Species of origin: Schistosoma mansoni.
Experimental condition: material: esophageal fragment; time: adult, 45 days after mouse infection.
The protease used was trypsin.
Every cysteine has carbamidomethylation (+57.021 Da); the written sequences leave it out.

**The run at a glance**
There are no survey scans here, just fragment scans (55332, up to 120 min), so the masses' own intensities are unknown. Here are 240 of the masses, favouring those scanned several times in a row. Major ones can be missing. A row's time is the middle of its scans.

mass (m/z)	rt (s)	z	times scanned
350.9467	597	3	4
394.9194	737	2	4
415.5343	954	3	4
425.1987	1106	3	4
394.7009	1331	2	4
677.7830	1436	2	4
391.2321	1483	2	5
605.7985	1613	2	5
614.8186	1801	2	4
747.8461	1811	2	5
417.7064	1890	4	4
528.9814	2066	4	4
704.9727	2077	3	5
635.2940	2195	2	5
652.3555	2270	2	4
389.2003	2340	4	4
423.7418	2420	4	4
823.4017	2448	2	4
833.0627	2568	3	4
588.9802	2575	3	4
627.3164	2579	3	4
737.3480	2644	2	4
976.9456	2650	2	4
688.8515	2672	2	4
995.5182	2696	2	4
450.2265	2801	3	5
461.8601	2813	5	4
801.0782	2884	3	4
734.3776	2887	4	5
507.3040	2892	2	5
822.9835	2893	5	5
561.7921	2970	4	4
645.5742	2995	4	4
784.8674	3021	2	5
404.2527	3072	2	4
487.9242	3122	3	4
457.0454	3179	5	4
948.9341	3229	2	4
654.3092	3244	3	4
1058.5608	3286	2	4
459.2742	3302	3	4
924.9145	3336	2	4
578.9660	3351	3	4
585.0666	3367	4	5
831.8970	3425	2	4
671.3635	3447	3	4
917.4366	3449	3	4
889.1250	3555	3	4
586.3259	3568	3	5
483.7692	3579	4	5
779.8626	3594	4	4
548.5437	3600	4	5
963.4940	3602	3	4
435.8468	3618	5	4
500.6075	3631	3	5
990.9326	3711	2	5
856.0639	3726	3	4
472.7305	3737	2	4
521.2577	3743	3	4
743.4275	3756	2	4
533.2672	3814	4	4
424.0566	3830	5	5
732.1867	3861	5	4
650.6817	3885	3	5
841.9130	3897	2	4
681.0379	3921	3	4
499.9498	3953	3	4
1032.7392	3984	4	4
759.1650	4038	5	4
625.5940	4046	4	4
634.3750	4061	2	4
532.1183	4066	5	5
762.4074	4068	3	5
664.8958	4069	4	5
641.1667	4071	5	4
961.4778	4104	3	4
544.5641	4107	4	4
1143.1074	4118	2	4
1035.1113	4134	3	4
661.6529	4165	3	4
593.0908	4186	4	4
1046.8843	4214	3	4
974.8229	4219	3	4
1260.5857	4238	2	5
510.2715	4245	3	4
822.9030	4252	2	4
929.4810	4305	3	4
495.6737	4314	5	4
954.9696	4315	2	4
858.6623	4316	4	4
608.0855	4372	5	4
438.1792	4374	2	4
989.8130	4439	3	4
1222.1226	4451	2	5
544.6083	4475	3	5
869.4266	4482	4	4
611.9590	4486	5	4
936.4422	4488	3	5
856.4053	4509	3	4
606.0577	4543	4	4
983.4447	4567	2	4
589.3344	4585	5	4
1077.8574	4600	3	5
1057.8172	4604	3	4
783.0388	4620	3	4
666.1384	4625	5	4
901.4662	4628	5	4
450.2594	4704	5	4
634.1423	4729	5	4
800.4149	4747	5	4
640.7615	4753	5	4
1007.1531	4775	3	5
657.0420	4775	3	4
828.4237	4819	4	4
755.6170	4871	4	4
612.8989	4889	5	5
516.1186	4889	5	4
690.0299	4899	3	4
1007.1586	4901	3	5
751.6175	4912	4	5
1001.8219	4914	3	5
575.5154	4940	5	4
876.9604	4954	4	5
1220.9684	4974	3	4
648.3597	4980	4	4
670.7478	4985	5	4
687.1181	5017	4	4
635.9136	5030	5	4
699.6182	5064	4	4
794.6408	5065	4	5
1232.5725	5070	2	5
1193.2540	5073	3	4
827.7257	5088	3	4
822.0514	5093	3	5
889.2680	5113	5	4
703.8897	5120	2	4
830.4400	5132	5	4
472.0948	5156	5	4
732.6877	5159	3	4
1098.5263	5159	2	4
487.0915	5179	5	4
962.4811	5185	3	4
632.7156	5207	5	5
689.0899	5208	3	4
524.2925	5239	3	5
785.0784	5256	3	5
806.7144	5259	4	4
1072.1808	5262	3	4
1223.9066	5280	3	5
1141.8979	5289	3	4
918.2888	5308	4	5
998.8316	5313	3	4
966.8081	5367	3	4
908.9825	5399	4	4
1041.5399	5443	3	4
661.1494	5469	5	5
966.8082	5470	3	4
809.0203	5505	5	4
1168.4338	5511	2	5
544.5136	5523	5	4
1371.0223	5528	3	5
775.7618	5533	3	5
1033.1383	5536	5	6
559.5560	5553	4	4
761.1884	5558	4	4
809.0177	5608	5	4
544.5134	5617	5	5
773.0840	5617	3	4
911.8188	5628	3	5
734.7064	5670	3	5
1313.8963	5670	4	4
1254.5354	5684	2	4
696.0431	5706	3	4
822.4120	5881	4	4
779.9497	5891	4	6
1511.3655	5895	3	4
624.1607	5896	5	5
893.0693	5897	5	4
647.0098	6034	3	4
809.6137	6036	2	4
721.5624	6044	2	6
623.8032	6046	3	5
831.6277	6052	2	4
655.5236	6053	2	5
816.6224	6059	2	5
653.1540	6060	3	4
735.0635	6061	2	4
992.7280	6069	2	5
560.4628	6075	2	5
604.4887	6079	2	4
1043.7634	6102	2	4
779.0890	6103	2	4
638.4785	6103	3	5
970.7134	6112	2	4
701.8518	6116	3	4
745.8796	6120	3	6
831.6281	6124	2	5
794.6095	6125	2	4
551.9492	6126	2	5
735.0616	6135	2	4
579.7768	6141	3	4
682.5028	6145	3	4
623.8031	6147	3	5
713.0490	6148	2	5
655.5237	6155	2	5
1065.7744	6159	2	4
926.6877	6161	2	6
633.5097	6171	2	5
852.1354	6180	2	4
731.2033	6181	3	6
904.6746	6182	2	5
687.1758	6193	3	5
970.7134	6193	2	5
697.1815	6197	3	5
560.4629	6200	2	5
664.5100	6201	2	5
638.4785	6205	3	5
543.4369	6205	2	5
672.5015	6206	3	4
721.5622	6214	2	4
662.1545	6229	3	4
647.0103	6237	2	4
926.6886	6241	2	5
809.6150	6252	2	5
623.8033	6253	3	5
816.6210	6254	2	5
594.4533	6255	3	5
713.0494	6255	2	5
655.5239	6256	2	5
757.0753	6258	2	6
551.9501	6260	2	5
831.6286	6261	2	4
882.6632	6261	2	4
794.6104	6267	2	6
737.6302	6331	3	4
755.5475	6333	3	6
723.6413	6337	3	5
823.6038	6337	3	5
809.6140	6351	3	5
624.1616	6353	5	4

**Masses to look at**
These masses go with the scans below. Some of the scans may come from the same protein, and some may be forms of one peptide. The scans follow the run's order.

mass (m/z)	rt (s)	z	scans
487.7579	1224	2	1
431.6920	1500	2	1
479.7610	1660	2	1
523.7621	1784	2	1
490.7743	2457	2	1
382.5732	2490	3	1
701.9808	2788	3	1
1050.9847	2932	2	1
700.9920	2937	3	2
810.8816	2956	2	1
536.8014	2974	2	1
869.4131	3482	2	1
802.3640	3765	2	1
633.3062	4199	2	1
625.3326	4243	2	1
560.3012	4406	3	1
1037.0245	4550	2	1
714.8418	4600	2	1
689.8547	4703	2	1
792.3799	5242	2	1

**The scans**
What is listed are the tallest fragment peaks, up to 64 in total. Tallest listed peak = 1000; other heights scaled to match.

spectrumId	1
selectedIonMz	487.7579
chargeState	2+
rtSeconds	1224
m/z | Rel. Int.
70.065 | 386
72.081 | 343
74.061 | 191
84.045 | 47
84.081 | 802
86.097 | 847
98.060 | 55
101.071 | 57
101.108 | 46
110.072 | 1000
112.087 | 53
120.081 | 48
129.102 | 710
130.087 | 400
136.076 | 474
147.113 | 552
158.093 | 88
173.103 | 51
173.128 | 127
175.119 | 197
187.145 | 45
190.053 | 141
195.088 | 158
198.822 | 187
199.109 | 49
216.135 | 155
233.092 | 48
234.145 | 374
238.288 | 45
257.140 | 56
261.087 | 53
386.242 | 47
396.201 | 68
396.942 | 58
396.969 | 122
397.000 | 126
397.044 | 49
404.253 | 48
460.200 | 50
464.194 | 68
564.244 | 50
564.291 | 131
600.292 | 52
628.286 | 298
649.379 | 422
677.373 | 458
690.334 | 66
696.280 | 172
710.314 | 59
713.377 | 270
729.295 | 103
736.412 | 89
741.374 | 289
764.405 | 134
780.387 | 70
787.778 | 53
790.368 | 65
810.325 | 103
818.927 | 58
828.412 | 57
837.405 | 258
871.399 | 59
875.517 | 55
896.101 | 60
Assignments: {"y(1)": 147.113, "y(2)": 234.145, "b(1)": 190.053, "b(3)": 460.200, "b(5)": 628.286, "b(6)": 741.374, "b(7)": 828.412, "y(1)-H2O": 129.102, "y(1)-NH3": 130.087, "y(2)-H2O": 216.135, "b(3)-CH4SO": 396.201, "b(5)-CH4SO": 564.291, "b(6)-CH4SO": 677.373, "b(7)-CH4SO": 764.405, "a(5)": 600.292, "a(6)": 713.377, "imm P": 70.065, "imm K-NH3": 84.081, "imm L/I": 86.097, "imm K": 101.108, "imm R-NH3": 112.087}
Leading candidate: (ac)-M(ox)NRPAISK - high
Protein: C2 NT-type domain-containing protein (G4VLA4)

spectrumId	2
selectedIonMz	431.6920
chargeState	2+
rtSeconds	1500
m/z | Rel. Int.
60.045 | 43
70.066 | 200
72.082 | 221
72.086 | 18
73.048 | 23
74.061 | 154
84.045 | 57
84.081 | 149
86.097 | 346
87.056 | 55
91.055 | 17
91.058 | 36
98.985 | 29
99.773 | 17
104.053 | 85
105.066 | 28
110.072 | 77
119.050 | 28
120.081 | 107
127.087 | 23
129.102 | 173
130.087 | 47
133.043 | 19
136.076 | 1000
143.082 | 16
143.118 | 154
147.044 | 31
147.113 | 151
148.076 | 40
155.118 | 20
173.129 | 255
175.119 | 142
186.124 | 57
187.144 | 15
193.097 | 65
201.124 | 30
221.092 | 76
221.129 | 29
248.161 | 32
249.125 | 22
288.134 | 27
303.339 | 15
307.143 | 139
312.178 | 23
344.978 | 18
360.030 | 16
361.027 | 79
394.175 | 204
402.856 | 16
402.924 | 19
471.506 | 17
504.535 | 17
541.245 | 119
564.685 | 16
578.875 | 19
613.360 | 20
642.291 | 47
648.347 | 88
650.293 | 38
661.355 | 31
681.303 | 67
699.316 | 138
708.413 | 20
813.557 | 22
Assignments: {"y(1)": 147.113, "y(2)": 307.143, "y(3)": 394.175, "y(4)": 541.245, "y(5)": 642.291, "y(6)": 699.316, "b(2)": 221.092, "y(1)-H2O": 129.102, "y(1)-NH3": 130.087, "y(6)-H2O": 681.303, "a(2)": 193.097, "internal TF-CO": 221.129, "internal TF": 249.125, "imm S": 60.045, "imm T": 74.061, "imm K-NH3": 84.081, "imm F": 120.081, "imm C(cam)": 133.043, "imm Y": 136.076}
Leading candidate: YGTFSCK - high
Protein: Transmembrane protein (A0A5K4F5Z0)

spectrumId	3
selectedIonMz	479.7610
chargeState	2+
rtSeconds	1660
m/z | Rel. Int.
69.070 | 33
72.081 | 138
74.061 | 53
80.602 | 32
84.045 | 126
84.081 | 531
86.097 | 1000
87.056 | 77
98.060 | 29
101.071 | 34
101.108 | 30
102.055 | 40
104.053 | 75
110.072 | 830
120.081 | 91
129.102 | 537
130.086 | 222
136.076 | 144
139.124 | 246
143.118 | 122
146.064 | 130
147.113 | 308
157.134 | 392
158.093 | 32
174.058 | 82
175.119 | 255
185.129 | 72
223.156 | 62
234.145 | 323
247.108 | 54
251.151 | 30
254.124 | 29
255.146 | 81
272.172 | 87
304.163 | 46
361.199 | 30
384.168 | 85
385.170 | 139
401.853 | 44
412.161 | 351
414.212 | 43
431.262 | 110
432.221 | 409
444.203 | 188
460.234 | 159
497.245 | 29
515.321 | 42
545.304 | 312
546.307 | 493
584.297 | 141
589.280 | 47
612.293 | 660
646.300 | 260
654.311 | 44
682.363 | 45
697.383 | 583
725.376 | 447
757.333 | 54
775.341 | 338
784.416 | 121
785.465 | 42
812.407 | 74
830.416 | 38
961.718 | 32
Compared with scan 1, the neutral mass is about 15.99 Da lighter. Shared peaks include that scan's y(1) and y(2). Moved by the same mass: that scan's b(1) to 174.058, b(3) to 444.203, b(5) to 612.293, b(6) to 725.376, b(7) to 812.407.
Assignments: {"y(1)": 147.113, "y(2)": 234.145, "y(5)": 515.321, "y(7)": 785.465, "b(1)": 174.058, "b(3)": 444.203, "b(5)": 612.293, "b(6)": 725.376, "b(7)": 812.407, "y(1)-H2O": 129.102, "y(1)-NH3": 130.086, "a(1)": 146.064, "a(5)": 584.297, "a(6)": 697.383, "a(7)": 784.416, "imm K-NH3": 84.081, "imm L/I": 86.097, "imm N": 87.056, "imm K": 101.108, "imm M": 104.053}
Leading candidate: (ac)-MNRPAISK - high
Protein: C2 NT-type domain-containing protein (G4VLA4)
Probable second peptide in the scan: AIEGEGMPR/2 at m/z 480.24, with y(1) 175.119, b(2) 185.129, y(2) 272.172, y(4) 460.234, y(5) 589.280, y(6) 646.300, y(7) 775.341

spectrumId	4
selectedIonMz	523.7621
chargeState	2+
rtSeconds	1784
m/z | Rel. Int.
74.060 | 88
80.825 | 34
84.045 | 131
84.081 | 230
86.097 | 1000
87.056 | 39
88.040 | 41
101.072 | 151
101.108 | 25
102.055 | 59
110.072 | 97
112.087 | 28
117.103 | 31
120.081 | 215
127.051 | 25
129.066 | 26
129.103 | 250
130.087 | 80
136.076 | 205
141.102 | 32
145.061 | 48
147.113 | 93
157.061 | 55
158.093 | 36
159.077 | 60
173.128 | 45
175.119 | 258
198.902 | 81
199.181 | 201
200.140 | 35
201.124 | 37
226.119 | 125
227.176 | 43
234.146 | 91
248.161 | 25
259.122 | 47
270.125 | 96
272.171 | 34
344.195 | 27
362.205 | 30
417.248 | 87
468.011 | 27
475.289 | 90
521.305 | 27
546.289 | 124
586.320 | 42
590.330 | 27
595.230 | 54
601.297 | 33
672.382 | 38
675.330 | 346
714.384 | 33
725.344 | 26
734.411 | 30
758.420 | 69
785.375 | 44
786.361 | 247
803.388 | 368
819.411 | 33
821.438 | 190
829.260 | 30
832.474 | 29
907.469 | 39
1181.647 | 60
Assignments: {"y(1)": 175.119, "y(3)": 417.248, "y(4)": 546.289, "y(5)": 675.330, "y(6)": 803.388, "b(2)": 145.061, "y(1)-NH3": 158.093, "y(6)-H2O": 785.375, "y(6)-NH3": 786.361, "b(2)-H2O": 127.051, "b(3)-H2O": 226.119, "b(7)-H2O": 725.344, "imm E-H2O": 84.045, "imm L/I": 86.097, "imm Q": 101.072, "imm E": 102.055, "imm R-NH3": 112.087}
Leading candidate: GSVQEELER - high
Protein: Serine/threonine kinase (A0A3Q0KFH0)

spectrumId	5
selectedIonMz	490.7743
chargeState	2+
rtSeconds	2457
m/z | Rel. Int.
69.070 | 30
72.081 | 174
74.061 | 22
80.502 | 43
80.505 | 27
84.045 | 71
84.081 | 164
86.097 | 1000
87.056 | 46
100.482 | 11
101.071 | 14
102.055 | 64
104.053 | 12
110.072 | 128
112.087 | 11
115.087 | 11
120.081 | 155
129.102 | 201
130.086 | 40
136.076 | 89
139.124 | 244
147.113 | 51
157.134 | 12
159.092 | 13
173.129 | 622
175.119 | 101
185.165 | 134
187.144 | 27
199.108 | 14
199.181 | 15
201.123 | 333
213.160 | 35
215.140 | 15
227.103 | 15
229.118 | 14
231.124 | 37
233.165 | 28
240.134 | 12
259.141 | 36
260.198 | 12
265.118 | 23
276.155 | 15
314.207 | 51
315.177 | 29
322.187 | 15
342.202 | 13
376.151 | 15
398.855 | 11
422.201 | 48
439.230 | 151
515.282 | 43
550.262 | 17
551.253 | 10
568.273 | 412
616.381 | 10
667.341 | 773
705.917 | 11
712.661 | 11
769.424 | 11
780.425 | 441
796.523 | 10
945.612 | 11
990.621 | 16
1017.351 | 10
Assignments: {"y(1)": 175.119, "y(3)": 439.230, "y(4)": 568.273, "y(5)": 667.341, "y(6)": 780.425, "b(2)": 201.123, "b(3)": 314.207, "y(2)-NH3": 259.141, "y(3)-NH3": 422.201, "y(4)-H2O": 550.262, "a(2)": 173.129, "internal IV-CO": 185.165, "internal IV": 213.160, "internal VE": 229.118, "internal YT": 265.118, "internal IVE": 342.202, "imm V": 72.081, "imm T": 74.061, "imm E-H2O": 84.045, "imm L/I": 86.097, "imm E": 102.055, "imm R-NH3": 112.087, "imm Y": 136.076}
Leading candidate: SLIVEYTR - high
Protein: Mannosyl-oligosaccharide glucosidase (A0A3Q0KDF2)

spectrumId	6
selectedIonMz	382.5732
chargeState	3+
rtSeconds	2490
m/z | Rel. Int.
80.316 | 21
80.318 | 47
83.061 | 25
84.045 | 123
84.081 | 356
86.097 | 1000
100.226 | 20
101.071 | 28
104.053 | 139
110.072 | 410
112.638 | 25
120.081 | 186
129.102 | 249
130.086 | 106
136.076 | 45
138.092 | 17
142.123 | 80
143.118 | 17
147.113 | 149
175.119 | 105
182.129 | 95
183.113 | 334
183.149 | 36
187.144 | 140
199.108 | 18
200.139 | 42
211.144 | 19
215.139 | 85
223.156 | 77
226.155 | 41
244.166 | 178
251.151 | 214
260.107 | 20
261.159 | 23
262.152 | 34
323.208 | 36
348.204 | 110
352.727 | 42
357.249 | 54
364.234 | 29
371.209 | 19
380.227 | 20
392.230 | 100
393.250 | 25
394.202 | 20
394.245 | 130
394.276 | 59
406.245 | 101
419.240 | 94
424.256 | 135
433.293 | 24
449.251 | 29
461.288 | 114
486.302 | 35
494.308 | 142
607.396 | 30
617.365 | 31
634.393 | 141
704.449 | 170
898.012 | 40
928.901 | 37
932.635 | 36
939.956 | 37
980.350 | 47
Assignments: {"y(1)": 147.113, "y(2)": 244.166, "y(3)": 357.249, "y(4)": 494.308, "y(5)": 607.396, "y(6)": 704.449, "y(6)²⁺": 352.727, "y(1)-H2O": 129.102, "y(1)-NH3": 130.086, "y(2)-H2O": 226.155, "y(7)-H2O²⁺": 394.245, "b(3)-H2O": 323.208, "b(4)-H2O": 424.256, "b(6)-H2O": 634.393, "a(1)": 101.071, "a(2)": 200.139, "internal PL-CO": 183.149, "internal IT-CO": 187.144, "internal TP": 199.108, "internal PL": 211.144, "internal IT": 215.139, "internal LH-CO": 223.156, "internal LH": 251.151, "internal PLH": 348.204, "internal LHL": 364.234, "internal TPLH": 449.251, "internal PLHL": 461.288, "imm Q-NH3": 84.045, "imm K-NH3": 84.081, "imm L/I": 86.097, "imm H": 110.072}
Leading candidate: QVITPLHLPK - high
Protein: Mannosyl-oligosaccharide glucosidase (A0A3Q0KDF2)

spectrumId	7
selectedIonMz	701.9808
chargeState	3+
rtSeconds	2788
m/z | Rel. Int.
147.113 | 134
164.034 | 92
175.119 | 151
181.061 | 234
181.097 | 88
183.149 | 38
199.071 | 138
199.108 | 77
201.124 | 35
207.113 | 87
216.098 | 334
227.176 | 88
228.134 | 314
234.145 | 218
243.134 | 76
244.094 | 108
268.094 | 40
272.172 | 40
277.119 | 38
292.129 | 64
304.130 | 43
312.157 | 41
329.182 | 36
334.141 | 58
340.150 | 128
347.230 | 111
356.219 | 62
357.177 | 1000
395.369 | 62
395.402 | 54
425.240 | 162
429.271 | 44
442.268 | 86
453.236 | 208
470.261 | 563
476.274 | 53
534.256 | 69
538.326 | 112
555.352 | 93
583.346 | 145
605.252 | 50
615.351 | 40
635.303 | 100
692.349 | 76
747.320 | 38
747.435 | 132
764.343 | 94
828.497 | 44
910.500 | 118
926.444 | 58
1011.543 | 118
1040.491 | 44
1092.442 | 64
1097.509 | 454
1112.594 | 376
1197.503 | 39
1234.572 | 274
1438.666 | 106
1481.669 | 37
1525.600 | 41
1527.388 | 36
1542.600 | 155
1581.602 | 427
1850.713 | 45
Assignments: {"y(1)": 147.113, "y(2)": 234.145, "y(3)": 347.230, "y(4)": 476.274, "y(6)": 692.349, "y(8)": 926.444, "y(9)": 1040.491, "y(10)": 1097.509, "y(11)": 1234.572, "y(13)": 1438.666, "b(2)": 216.098, "b(2)-NH3": 199.071, "internal FEG": 334.141}
Leading candidate: SQSSFEGFHGNSFSEELSK - high
Protein: Mannosyl-oligosaccharide glucosidase (A0A3Q0KDF2)
Probable second peptide in the scan: YQTTYSALSTLR/2 at m/z 702.36, with y(1) 175.119, b(2) 292.129, y(7) 747.435, y(8) 910.500, y(9) 1011.543, y(10) 1112.594

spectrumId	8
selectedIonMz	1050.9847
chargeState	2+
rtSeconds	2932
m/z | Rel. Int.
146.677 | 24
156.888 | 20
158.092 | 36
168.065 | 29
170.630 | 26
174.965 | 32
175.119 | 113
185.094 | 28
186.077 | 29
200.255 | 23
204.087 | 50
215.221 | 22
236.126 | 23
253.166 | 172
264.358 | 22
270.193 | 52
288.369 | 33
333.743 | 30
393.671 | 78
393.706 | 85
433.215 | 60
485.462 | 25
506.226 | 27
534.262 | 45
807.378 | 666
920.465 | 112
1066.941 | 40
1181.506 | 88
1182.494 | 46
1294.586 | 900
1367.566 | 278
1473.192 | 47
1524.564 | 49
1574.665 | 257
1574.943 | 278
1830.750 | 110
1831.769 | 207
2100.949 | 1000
Assignments: {"y(1)": 175.119, "y(4)": 433.215, "y(5)": 534.262, "y(7)": 807.378, "y(10)": 1181.506, "y(12)": 1367.566, "y(16)": 1831.769, "b(2)": 270.193, "b(8)": 920.465, "b(11)": 1294.586, "y(1)-NH3": 158.092, "b(2)-NH3": 253.166, "precursor": 2100.949}
Leading candidate: LRGPFYGECVDCLTSGNR - fairly high
Protein: UPF0506 domain-containing protein (c18731_g1_i1, A0A146MG43)

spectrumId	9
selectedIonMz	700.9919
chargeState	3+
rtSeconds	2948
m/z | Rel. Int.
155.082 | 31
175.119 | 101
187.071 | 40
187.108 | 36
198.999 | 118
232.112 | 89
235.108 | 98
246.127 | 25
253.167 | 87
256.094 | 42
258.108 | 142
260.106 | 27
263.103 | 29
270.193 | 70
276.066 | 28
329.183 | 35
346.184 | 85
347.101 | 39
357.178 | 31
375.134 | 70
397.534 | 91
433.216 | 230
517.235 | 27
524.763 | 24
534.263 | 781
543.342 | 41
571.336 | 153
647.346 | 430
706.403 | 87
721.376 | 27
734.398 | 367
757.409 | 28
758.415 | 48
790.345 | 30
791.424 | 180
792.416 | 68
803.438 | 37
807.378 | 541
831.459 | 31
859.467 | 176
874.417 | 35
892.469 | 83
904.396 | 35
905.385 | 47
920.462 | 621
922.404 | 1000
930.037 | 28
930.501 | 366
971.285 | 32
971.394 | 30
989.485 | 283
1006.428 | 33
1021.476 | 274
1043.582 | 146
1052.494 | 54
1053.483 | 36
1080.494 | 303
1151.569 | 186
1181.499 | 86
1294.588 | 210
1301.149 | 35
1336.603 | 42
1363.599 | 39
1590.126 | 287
The same neutral mass as scan 8, at another charge and at about the same time. Recurring here: scan 8's b(2), b(8), b(11), y(1), y(4), y(5), y(7) and y(10).
Assignments: {"y(1)": 175.119, "y(3)": 346.184, "y(4)": 433.216, "y(5)": 534.263, "y(6)": 647.346, "y(7)": 807.378, "y(8)": 922.404, "y(9)": 1021.476, "y(10)": 1181.499, "b(2)": 270.193, "b(5)": 571.336, "b(6)": 734.398, "b(7)": 791.424, "b(8)": 920.462, "b(9)": 1080.494, "b(11)": 1294.588, "y(5)-NH3": 517.235, "y(7)-NH3": 790.345, "y(8)-H2O": 904.396, "y(8)-NH3": 905.385, "b(2)-NH3": 253.167, "a(5)": 543.342, "a(6)": 706.403, "a(8)": 892.469, "a(9)": 1052.494, "internal GP": 155.082, "internal GE": 187.071, "internal CV-CO": 232.112, "internal CV": 260.106, "internal DC": 276.066, "internal GEC": 347.101, "internal CVD": 375.134}
Leading candidate: LRGPFYGECVDCLTSGNR - high
Protein: UPF0506 domain-containing protein (c18731_g1_i1, A0A146MG43)

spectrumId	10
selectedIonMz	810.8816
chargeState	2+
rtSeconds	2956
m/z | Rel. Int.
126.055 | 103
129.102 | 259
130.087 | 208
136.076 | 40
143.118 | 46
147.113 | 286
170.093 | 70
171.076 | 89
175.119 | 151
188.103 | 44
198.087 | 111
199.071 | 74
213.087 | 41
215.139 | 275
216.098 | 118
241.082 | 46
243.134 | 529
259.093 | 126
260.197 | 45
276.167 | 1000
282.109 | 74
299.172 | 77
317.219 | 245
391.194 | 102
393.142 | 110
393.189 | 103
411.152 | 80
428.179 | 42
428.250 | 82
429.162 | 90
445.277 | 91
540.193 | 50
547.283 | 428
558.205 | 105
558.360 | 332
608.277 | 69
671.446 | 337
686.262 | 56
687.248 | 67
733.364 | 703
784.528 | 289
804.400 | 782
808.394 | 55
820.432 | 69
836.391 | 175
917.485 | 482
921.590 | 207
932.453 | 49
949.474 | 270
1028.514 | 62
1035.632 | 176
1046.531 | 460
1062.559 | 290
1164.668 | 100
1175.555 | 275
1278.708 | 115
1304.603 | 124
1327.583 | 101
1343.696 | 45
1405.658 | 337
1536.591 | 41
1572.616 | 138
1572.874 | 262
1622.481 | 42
Assignments: {"y(1)": 175.119, "y(2)": 276.167, "y(3)": 391.194, "y(5)": 547.283, "y(6)": 733.364, "y(7)": 804.400, "y(8)": 917.485, "y(9)": 1046.531, "y(11)": 1304.603, "y(12)": 1405.658, "b(2)": 216.098, "y(9)-H2O": 1028.514, "b(2)-H2O": 198.087, "b(2)-NH3": 199.071, "b(4)-H2O": 428.179, "b(4)-NH3": 429.162, "b(5)-NH3": 558.205, "b(6)-H2O": 686.262, "b(6)-NH3": 687.248, "b(12)-H2O": 1327.583, "a(2)": 188.103, "internal EE-H2O": 241.082, "internal EE": 259.093}
Leading candidate: QSTEEELAWGVDTR - high
Protein: C2 NT-type domain-containing protein (G4VLA4)
Probable second peptide in the scan: LEVNENHLILQGLK/2 at m/z 810.46, with y(1) 147.113, b(2) 243.134, y(2) 260.197, y(3) 317.219, y(4) 445.277, y(5) 558.360, y(6) 671.446, y(7) 784.528, b(7) 836.391, y(8) 921.590, b(8) 949.474, y(9) 1035.632, b(9) 1062.559, y(10) 1164.668

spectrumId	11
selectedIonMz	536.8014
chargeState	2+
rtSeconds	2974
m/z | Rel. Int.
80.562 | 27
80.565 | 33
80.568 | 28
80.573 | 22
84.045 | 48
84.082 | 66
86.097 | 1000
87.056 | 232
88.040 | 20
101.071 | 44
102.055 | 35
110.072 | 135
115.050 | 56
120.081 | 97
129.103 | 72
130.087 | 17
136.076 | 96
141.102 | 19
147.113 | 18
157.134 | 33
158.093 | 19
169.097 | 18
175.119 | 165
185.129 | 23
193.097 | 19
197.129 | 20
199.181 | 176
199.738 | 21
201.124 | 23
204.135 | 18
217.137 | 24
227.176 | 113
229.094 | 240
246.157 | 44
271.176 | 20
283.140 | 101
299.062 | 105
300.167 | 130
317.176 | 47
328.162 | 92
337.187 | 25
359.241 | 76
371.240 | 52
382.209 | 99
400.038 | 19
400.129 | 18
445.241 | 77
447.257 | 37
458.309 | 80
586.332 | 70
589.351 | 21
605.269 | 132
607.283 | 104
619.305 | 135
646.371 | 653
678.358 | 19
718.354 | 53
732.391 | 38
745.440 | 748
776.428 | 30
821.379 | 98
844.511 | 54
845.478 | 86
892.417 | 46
Assignments: {"y(1)": 175.119, "y(4)": 458.309, "y(5)": 589.351, "y(6)": 646.371, "y(7)": 745.440, "y(8)": 844.511, "b(2)": 115.050, "b(3)": 229.094, "b(4)": 328.162, "y(1)-NH3": 158.093, "y(2)-NH3": 271.176, "a(2)": 87.056, "a(4)": 300.167, "internal LL-CO": 199.181, "internal LL": 227.176, "imm L/I": 86.097}
Leading candidate: GGNVVGMGLLR - high
Protein: Putative ribose-phosphate pyrophosphokinase 1,2 (G4VHZ6)

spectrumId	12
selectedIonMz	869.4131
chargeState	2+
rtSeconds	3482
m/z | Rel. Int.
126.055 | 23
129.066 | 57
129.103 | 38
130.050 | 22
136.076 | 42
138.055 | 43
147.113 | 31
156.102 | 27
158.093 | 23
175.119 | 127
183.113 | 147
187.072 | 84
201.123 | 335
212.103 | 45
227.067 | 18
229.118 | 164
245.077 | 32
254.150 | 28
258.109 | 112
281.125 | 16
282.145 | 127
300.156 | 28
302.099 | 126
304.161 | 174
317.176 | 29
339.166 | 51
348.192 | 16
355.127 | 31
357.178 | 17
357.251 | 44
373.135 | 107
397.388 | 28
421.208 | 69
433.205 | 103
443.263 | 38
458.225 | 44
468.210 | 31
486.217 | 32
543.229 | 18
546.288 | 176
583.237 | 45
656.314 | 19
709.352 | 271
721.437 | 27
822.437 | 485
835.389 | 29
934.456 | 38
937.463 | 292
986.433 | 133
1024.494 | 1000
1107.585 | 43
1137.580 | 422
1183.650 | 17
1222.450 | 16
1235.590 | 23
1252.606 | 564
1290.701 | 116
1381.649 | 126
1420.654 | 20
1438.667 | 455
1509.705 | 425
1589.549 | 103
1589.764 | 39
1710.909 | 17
Assignments: {"y(1)": 175.119, "y(2)": 304.161, "y(3)": 433.205, "y(4)": 546.288, "y(5)": 709.352, "y(6)": 822.437, "y(7)": 937.463, "y(8)": 1024.494, "y(9)": 1137.580, "y(10)": 1252.606, "y(11)": 1381.649, "y(12)": 1438.667, "y(13)": 1509.705, "b(2)": 229.118, "b(3)": 300.156, "b(4)": 357.178, "b(5)": 486.217, "y(1)-NH3": 158.093, "y(10)-NH3": 1235.590, "y(12)-H2O": 1420.654, "b(3)-H2O": 282.145, "b(4)-H2O": 339.166, "b(5)-H2O": 468.210, "b(6)-H2O": 583.237, "a(2)": 201.123, "a(5)": 458.225, "internal AG": 129.066, "internal GE": 187.072, "internal ED-H2O": 227.067, "internal ED": 245.077, "internal AGE": 258.109, "internal GED": 302.099, "internal AGED": 373.135, "imm Y": 136.076}
Leading candidate: EVAGEDLSDLYLEER - high
Protein: Exportin-1 (A0A3Q0KKU4)

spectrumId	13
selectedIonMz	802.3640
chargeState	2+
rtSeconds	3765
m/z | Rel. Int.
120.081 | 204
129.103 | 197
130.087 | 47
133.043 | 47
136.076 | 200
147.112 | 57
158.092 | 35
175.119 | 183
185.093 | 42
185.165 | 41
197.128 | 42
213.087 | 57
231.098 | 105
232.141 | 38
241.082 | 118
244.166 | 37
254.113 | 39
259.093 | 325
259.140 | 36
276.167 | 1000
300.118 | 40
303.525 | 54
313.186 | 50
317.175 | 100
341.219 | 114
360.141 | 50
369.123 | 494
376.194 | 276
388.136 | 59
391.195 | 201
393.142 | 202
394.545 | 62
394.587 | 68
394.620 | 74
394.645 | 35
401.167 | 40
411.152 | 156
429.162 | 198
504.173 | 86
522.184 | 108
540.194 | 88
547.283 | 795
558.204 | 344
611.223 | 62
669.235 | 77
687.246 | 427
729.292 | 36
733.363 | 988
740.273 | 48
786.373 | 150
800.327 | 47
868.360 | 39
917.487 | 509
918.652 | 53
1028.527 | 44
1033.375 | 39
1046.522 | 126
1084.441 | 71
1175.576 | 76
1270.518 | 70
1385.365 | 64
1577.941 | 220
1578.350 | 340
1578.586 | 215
Relative to scan 10, this peptide measures about 17.04 Da lighter. Shared peaks include scan 10's y(1), y(2), y(3), y(5), y(6), y(8) and y(9).
Assignments: {"y(1)": 175.119, "y(2)": 276.167, "y(3)": 391.195, "y(5)": 547.283, "y(6)": 733.363, "y(8)": 917.487, "y(9)": 1046.522, "y(10)": 1175.576, "b(3)": 300.118, "b(4)": 429.162, "b(5)": 558.204, "b(6)": 687.246, "b(7)": 800.327, "y(1)-NH3": 158.092, "y(2)-NH3": 259.140, "b(4)-H2O": 411.152, "b(5)-H2O": 540.194, "b(6)-H2O": 669.235, "a(4)": 401.167, "internal TE-H2O": 213.087, "internal TE": 231.098, "internal EE-H2O": 241.082, "internal EE": 259.093, "internal TEE": 360.141, "internal EEE": 388.136}
Leading candidate: (pyro)-QSTEEELAWGVDTR - high
Protein: C2 NT-type domain-containing protein (G4VLA4)

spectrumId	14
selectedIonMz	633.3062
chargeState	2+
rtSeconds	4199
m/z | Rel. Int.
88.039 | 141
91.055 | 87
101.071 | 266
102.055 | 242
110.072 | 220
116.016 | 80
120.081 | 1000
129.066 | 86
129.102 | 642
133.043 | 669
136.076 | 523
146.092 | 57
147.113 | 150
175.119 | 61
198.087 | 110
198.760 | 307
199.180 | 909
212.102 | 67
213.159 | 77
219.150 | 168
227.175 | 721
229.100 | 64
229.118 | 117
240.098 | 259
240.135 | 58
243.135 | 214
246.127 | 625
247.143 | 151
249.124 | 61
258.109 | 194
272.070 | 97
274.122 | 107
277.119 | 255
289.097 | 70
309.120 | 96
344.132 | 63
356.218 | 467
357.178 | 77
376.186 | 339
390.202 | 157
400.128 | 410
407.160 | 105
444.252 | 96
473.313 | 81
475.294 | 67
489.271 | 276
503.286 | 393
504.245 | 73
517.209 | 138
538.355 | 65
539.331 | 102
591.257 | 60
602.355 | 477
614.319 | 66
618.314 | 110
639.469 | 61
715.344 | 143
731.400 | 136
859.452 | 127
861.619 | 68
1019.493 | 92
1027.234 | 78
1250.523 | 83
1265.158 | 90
Assignments: {"y(3)": 407.160, "b(2)": 227.175, "b(3)": 356.218, "b(4)": 503.286, "b(5)": 602.355, "b(6)": 731.400, "b(7)": 859.452, "b(8)": 1019.493, "y(2)-H2O": 229.118, "y(4)-H2O": 517.209, "a(2)": 199.180, "a(4)": 475.294, "internal VEQ": 357.178, "internal EFV": 376.186, "internal LEF": 390.202, "internal LEFV": 489.271, "internal FVEQ": 504.245, "imm D": 88.039, "imm Q": 101.071, "imm E": 102.055, "imm F": 120.081, "imm C(cam)": 133.043}
Leading candidate: LLEFVEQCID - high
Protein: 1-phosphatidylinositol-5-phosphate 4-kinase (A0A5K4FBY6)

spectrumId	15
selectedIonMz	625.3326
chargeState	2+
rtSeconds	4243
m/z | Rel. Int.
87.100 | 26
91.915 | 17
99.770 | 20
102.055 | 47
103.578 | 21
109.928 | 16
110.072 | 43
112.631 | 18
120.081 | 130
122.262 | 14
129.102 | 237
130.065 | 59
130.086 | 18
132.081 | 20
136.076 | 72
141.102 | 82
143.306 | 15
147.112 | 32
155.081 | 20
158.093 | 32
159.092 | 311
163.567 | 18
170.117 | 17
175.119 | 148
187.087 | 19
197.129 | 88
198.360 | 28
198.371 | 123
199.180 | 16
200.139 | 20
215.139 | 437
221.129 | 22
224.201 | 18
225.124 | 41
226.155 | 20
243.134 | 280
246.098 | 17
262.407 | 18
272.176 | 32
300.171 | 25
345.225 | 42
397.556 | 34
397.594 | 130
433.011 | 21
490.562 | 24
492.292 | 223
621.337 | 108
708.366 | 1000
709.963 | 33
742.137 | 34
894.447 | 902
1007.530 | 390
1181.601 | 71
Assignments: {"y(1)": 175.119, "y(3)": 345.225, "y(4)": 492.292, "y(5)": 621.337, "y(6)": 708.366, "y(7)": 894.447, "y(8)": 1007.530, "b(2)": 243.134, "y(1)-NH3": 158.093, "b(2)-H2O": 225.124, "a(1)": 102.055, "a(2)": 215.139, "internal LW-CO": 272.176, "internal LW": 300.171, "imm F": 120.081, "imm W": 159.092}
Leading candidate: ELLWSEFGLR - high
Protein: Mannosyl-oligosaccharide glucosidase (A0A3Q0KDF2)

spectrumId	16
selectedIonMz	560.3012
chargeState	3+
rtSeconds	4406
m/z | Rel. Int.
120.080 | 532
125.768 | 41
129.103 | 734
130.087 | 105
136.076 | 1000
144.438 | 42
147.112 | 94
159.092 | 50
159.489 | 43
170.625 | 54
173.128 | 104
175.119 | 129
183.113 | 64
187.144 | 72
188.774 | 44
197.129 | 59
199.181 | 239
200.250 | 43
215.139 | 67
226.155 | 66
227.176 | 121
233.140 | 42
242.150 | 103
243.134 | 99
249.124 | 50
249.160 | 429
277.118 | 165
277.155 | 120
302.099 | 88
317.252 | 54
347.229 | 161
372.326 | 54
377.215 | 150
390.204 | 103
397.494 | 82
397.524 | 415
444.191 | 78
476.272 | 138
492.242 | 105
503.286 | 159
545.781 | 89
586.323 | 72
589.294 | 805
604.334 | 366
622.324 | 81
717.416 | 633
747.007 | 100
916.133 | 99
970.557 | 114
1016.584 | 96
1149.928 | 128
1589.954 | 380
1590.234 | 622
Assignments: {"y(1)": 147.112, "y(3)": 347.229, "y(4)": 476.272, "y(5)": 604.334, "y(6)": 717.416, "b(2)": 277.155, "y(1)-H2O": 129.103, "y(1)-NH3": 130.087, "y(5)-H2O": 586.323, "y(9)-H2O": 970.557, "a(2)": 249.160, "internal EGD": 302.099, "imm Y": 136.076}
Leading candidate: YLEGDLGTIIQESLK - fairly high
Protein: C2 NT-type domain-containing protein (G4VLA4)
Probable second peptide in the scan: IIFELFNDVPDTTR/3 at m/z 560.62, with y(1) 175.119, b(2) 227.176, y(3) 377.215, y(4) 492.242, b(4) 503.286, y(5) 589.294

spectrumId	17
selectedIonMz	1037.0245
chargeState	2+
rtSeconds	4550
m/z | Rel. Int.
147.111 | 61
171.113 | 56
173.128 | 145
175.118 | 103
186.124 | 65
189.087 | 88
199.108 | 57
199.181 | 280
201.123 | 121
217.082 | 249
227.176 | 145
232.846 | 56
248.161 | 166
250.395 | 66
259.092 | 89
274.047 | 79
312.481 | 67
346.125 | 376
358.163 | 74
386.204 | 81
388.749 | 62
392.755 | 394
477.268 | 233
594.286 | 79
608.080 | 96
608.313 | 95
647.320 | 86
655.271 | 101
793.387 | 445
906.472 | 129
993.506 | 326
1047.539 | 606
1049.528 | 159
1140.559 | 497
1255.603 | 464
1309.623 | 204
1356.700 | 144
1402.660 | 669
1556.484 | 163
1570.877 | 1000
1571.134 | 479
Assignments: {"y(1)": 147.111, "y(2)": 248.161, "y(4)": 477.268, "y(5)": 608.313, "y(7)": 793.387, "y(8)": 906.472, "y(9)": 993.506, "y(10)": 1140.559, "y(11)": 1255.603, "y(12)": 1402.660, "b(2)": 227.176, "a(2)": 199.181, "internal SEE": 346.125, "internal EEV": 358.163, "internal SLGQ": 386.204}
Leading candidate: LLSEEVFDFSLGQMTQTK - fairly high
Protein: Exportin-1 (A0A3Q0KKU4)

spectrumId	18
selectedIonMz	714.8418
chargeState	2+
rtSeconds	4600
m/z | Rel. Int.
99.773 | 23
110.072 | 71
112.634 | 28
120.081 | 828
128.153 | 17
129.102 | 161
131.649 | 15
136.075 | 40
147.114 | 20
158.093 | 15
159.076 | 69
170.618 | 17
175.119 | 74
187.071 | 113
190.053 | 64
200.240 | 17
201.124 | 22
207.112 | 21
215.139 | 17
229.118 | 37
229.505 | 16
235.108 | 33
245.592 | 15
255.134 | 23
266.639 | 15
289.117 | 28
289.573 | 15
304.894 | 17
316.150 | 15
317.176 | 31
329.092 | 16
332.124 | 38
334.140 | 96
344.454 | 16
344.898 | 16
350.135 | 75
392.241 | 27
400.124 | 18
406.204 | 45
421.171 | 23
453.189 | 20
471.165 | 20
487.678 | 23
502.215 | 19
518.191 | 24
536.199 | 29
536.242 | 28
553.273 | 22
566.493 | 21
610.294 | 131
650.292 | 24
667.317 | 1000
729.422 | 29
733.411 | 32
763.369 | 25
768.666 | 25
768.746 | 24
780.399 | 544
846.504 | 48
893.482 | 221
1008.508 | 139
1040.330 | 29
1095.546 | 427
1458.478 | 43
Assignments: {"y(1)": 175.119, "y(4)": 406.204, "y(5)": 553.273, "y(6)": 610.294, "y(7)": 667.317, "y(8)": 780.399, "y(9)": 893.482, "y(10)": 1008.508, "y(11)": 1095.546, "b(2)": 187.071, "b(3)": 334.140, "b(4)": 421.171, "b(5)": 536.199, "y(1)-NH3": 158.093, "y(5)-NH3": 536.242, "y(7)-NH3": 650.292, "y(8)-NH3": 763.369, "b(5)-H2O": 518.191, "a(2)": 159.076, "internal DL-CO": 201.124, "internal FS-CO": 207.112, "internal DL": 229.118, "internal FS": 235.108, "internal SDL": 316.150, "internal FSD-H2O": 332.124, "internal FSD": 350.135, "imm F": 120.081}
Leading candidate: DAFSDLLGGFGSSR - high
Protein: Serine/threonine kinase (A0A3Q0KFH0)

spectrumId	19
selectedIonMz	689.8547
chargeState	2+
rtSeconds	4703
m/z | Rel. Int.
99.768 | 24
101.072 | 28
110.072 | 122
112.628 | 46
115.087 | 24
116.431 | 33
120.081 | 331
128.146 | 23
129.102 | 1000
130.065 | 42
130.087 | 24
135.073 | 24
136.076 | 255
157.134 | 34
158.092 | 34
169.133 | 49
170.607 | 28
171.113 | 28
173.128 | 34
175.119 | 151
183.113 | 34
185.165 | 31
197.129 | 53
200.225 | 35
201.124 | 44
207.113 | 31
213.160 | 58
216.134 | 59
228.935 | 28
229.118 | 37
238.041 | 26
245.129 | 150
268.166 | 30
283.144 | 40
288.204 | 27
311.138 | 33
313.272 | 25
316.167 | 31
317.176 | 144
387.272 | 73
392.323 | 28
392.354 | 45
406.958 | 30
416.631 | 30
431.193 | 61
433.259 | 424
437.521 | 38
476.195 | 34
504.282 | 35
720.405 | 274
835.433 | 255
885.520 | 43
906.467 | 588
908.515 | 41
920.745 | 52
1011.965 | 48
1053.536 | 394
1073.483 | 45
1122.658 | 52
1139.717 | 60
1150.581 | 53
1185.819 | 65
Assignments: {"y(1)": 175.119, "y(2)": 288.204, "y(3)": 387.272, "y(6)": 720.405, "y(7)": 835.433, "y(8)": 906.467, "y(9)": 1053.536, "y(10)": 1150.581, "b(2)": 229.118, "y(1)-NH3": 158.092, "a(2)": 201.124, "internal PFA": 316.167, "internal DPFA": 431.193, "imm F": 120.081}
Leading candidate: LDPFADFADVLR - high
Protein: Serine/threonine kinase (A0A3Q0KFH0)

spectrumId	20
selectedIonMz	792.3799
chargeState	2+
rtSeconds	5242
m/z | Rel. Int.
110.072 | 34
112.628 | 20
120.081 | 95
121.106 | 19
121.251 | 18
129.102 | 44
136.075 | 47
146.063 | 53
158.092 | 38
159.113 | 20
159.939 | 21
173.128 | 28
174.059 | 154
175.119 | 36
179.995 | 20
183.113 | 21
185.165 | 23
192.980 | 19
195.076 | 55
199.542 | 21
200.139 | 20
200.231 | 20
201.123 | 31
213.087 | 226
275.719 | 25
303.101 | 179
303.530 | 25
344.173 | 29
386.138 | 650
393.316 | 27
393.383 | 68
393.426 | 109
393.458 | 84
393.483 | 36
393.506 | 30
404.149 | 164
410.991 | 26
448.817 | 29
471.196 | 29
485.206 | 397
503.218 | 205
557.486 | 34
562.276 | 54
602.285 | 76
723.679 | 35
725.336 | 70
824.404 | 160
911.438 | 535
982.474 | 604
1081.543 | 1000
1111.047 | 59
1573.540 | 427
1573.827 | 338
Assignments: {"y(1)": 175.119, "y(4)": 562.276, "y(5)": 725.336, "y(6)": 824.404, "y(7)": 911.438, "y(8)": 982.474, "y(9)": 1081.543, "b(1)": 174.059, "b(2)": 303.101, "b(3)": 404.149, "b(4)": 503.218, "b(5)": 602.285, "y(1)-NH3": 158.092, "y(2)-NH3": 344.173, "b(3)-H2O": 386.138, "b(4)-H2O": 485.206, "a(1)": 146.063, "internal TV-CO": 173.128, "internal TV-H2O": 183.113, "internal TV": 201.123, "imm Y": 136.075}
Leading candidate: (ac)-METVVASVYNSWR - high
Protein: Protein CASP (A0A3Q0KFQ7)

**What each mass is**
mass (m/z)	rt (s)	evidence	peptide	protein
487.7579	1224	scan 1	(ac)-M(ox)NRPAISK	C2 NT-type domain-containing protein (G4VLA4)
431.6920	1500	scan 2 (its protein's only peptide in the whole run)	YGTFSCK	Transmembrane protein (A0A5K4F5Z0) (rests on one peptide)
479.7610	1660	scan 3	(ac)-MNRPAISK	C2 NT-type domain-containing protein (G4VLA4)
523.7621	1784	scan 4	GSVQEELER	Serine/threonine kinase (A0A3Q0KFH0)
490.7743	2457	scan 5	SLIVEYTR	Mannosyl-oligosaccharide glucosidase (A0A3Q0KDF2)
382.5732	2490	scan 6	QVITPLHLPK	Mannosyl-oligosaccharide glucosidase (A0A3Q0KDF2)
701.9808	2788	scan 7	SQSSFEGFHGNSFSEELSK	Mannosyl-oligosaccharide glucosidase (A0A3Q0KDF2)
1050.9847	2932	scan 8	LRGPFYGECVDCLTSGNR	UPF0506 domain-containing protein (A0A146MG43)
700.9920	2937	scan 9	LRGPFYGECVDCLTSGNR	UPF0506 domain-containing protein (A0A146MG43)
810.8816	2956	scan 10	QSTEEELAWGVDTR	C2 NT-type domain-containing protein (G4VLA4)
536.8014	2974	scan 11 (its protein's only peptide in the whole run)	GGNVVGMGLLR	Putative ribose-phosphate pyrophosphokinase 1,2 (G4VHZ6) (rests on one peptide)
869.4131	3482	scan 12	EVAGEDLSDLYLEER	Exportin-1 (A0A3Q0KKU4)
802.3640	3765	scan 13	(pyro)-QSTEEELAWGVDTR	C2 NT-type domain-containing protein (G4VLA4)
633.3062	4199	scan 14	LLEFVEQCID	1-phosphatidylinositol-5-phosphate 4-kinase (A0A5K4FBY6)
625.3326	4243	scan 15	ELLWSEFGLR	Mannosyl-oligosaccharide glucosidase (A0A3Q0KDF2)
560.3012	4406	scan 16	YLEGDLGTIIQESLK	C2 NT-type domain-containing protein (G4VLA4)
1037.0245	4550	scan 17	LLSEEVFDFSLGQMTQTK	Exportin-1 (A0A3Q0KKU4)
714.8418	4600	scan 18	DAFSDLLGGFGSSR	Serine/threonine kinase (A0A3Q0KFH0)
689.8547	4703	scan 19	LDPFADFADVLR	Serine/threonine kinase (A0A3Q0KFH0)
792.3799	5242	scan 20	(ac)-METVVASVYNSWR	Protein CASP (A0A3Q0KFQ7)

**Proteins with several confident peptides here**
- Scans 1, 3, 10, 13 and 16: 3 peptides of C2 NT-type domain-containing protein (G4VLA4). These scans cover residues 1-8, 151-164 and 214-228 of its 281 residues.
- Scans 4, 18 and 19: 3 peptides of Serine/threonine kinase (A0A3Q0KFH0). These scans cover residues 209-217, 1214-1225 and 1336-1349 of its 1470 residues.
- Scans 5, 6, 7 and 15: 4 peptides of Mannosyl-oligosaccharide glucosidase (A0A3Q0KDF2). These scans cover residues 103-112, 355-373, 650-657 and 757-766 of its 877 residues.
- Scans 12 and 17: 2 peptides of Exportin-1 (A0A3Q0KKU4). These scans cover residues 175-192 and 1030-1044 of its 1075 residues.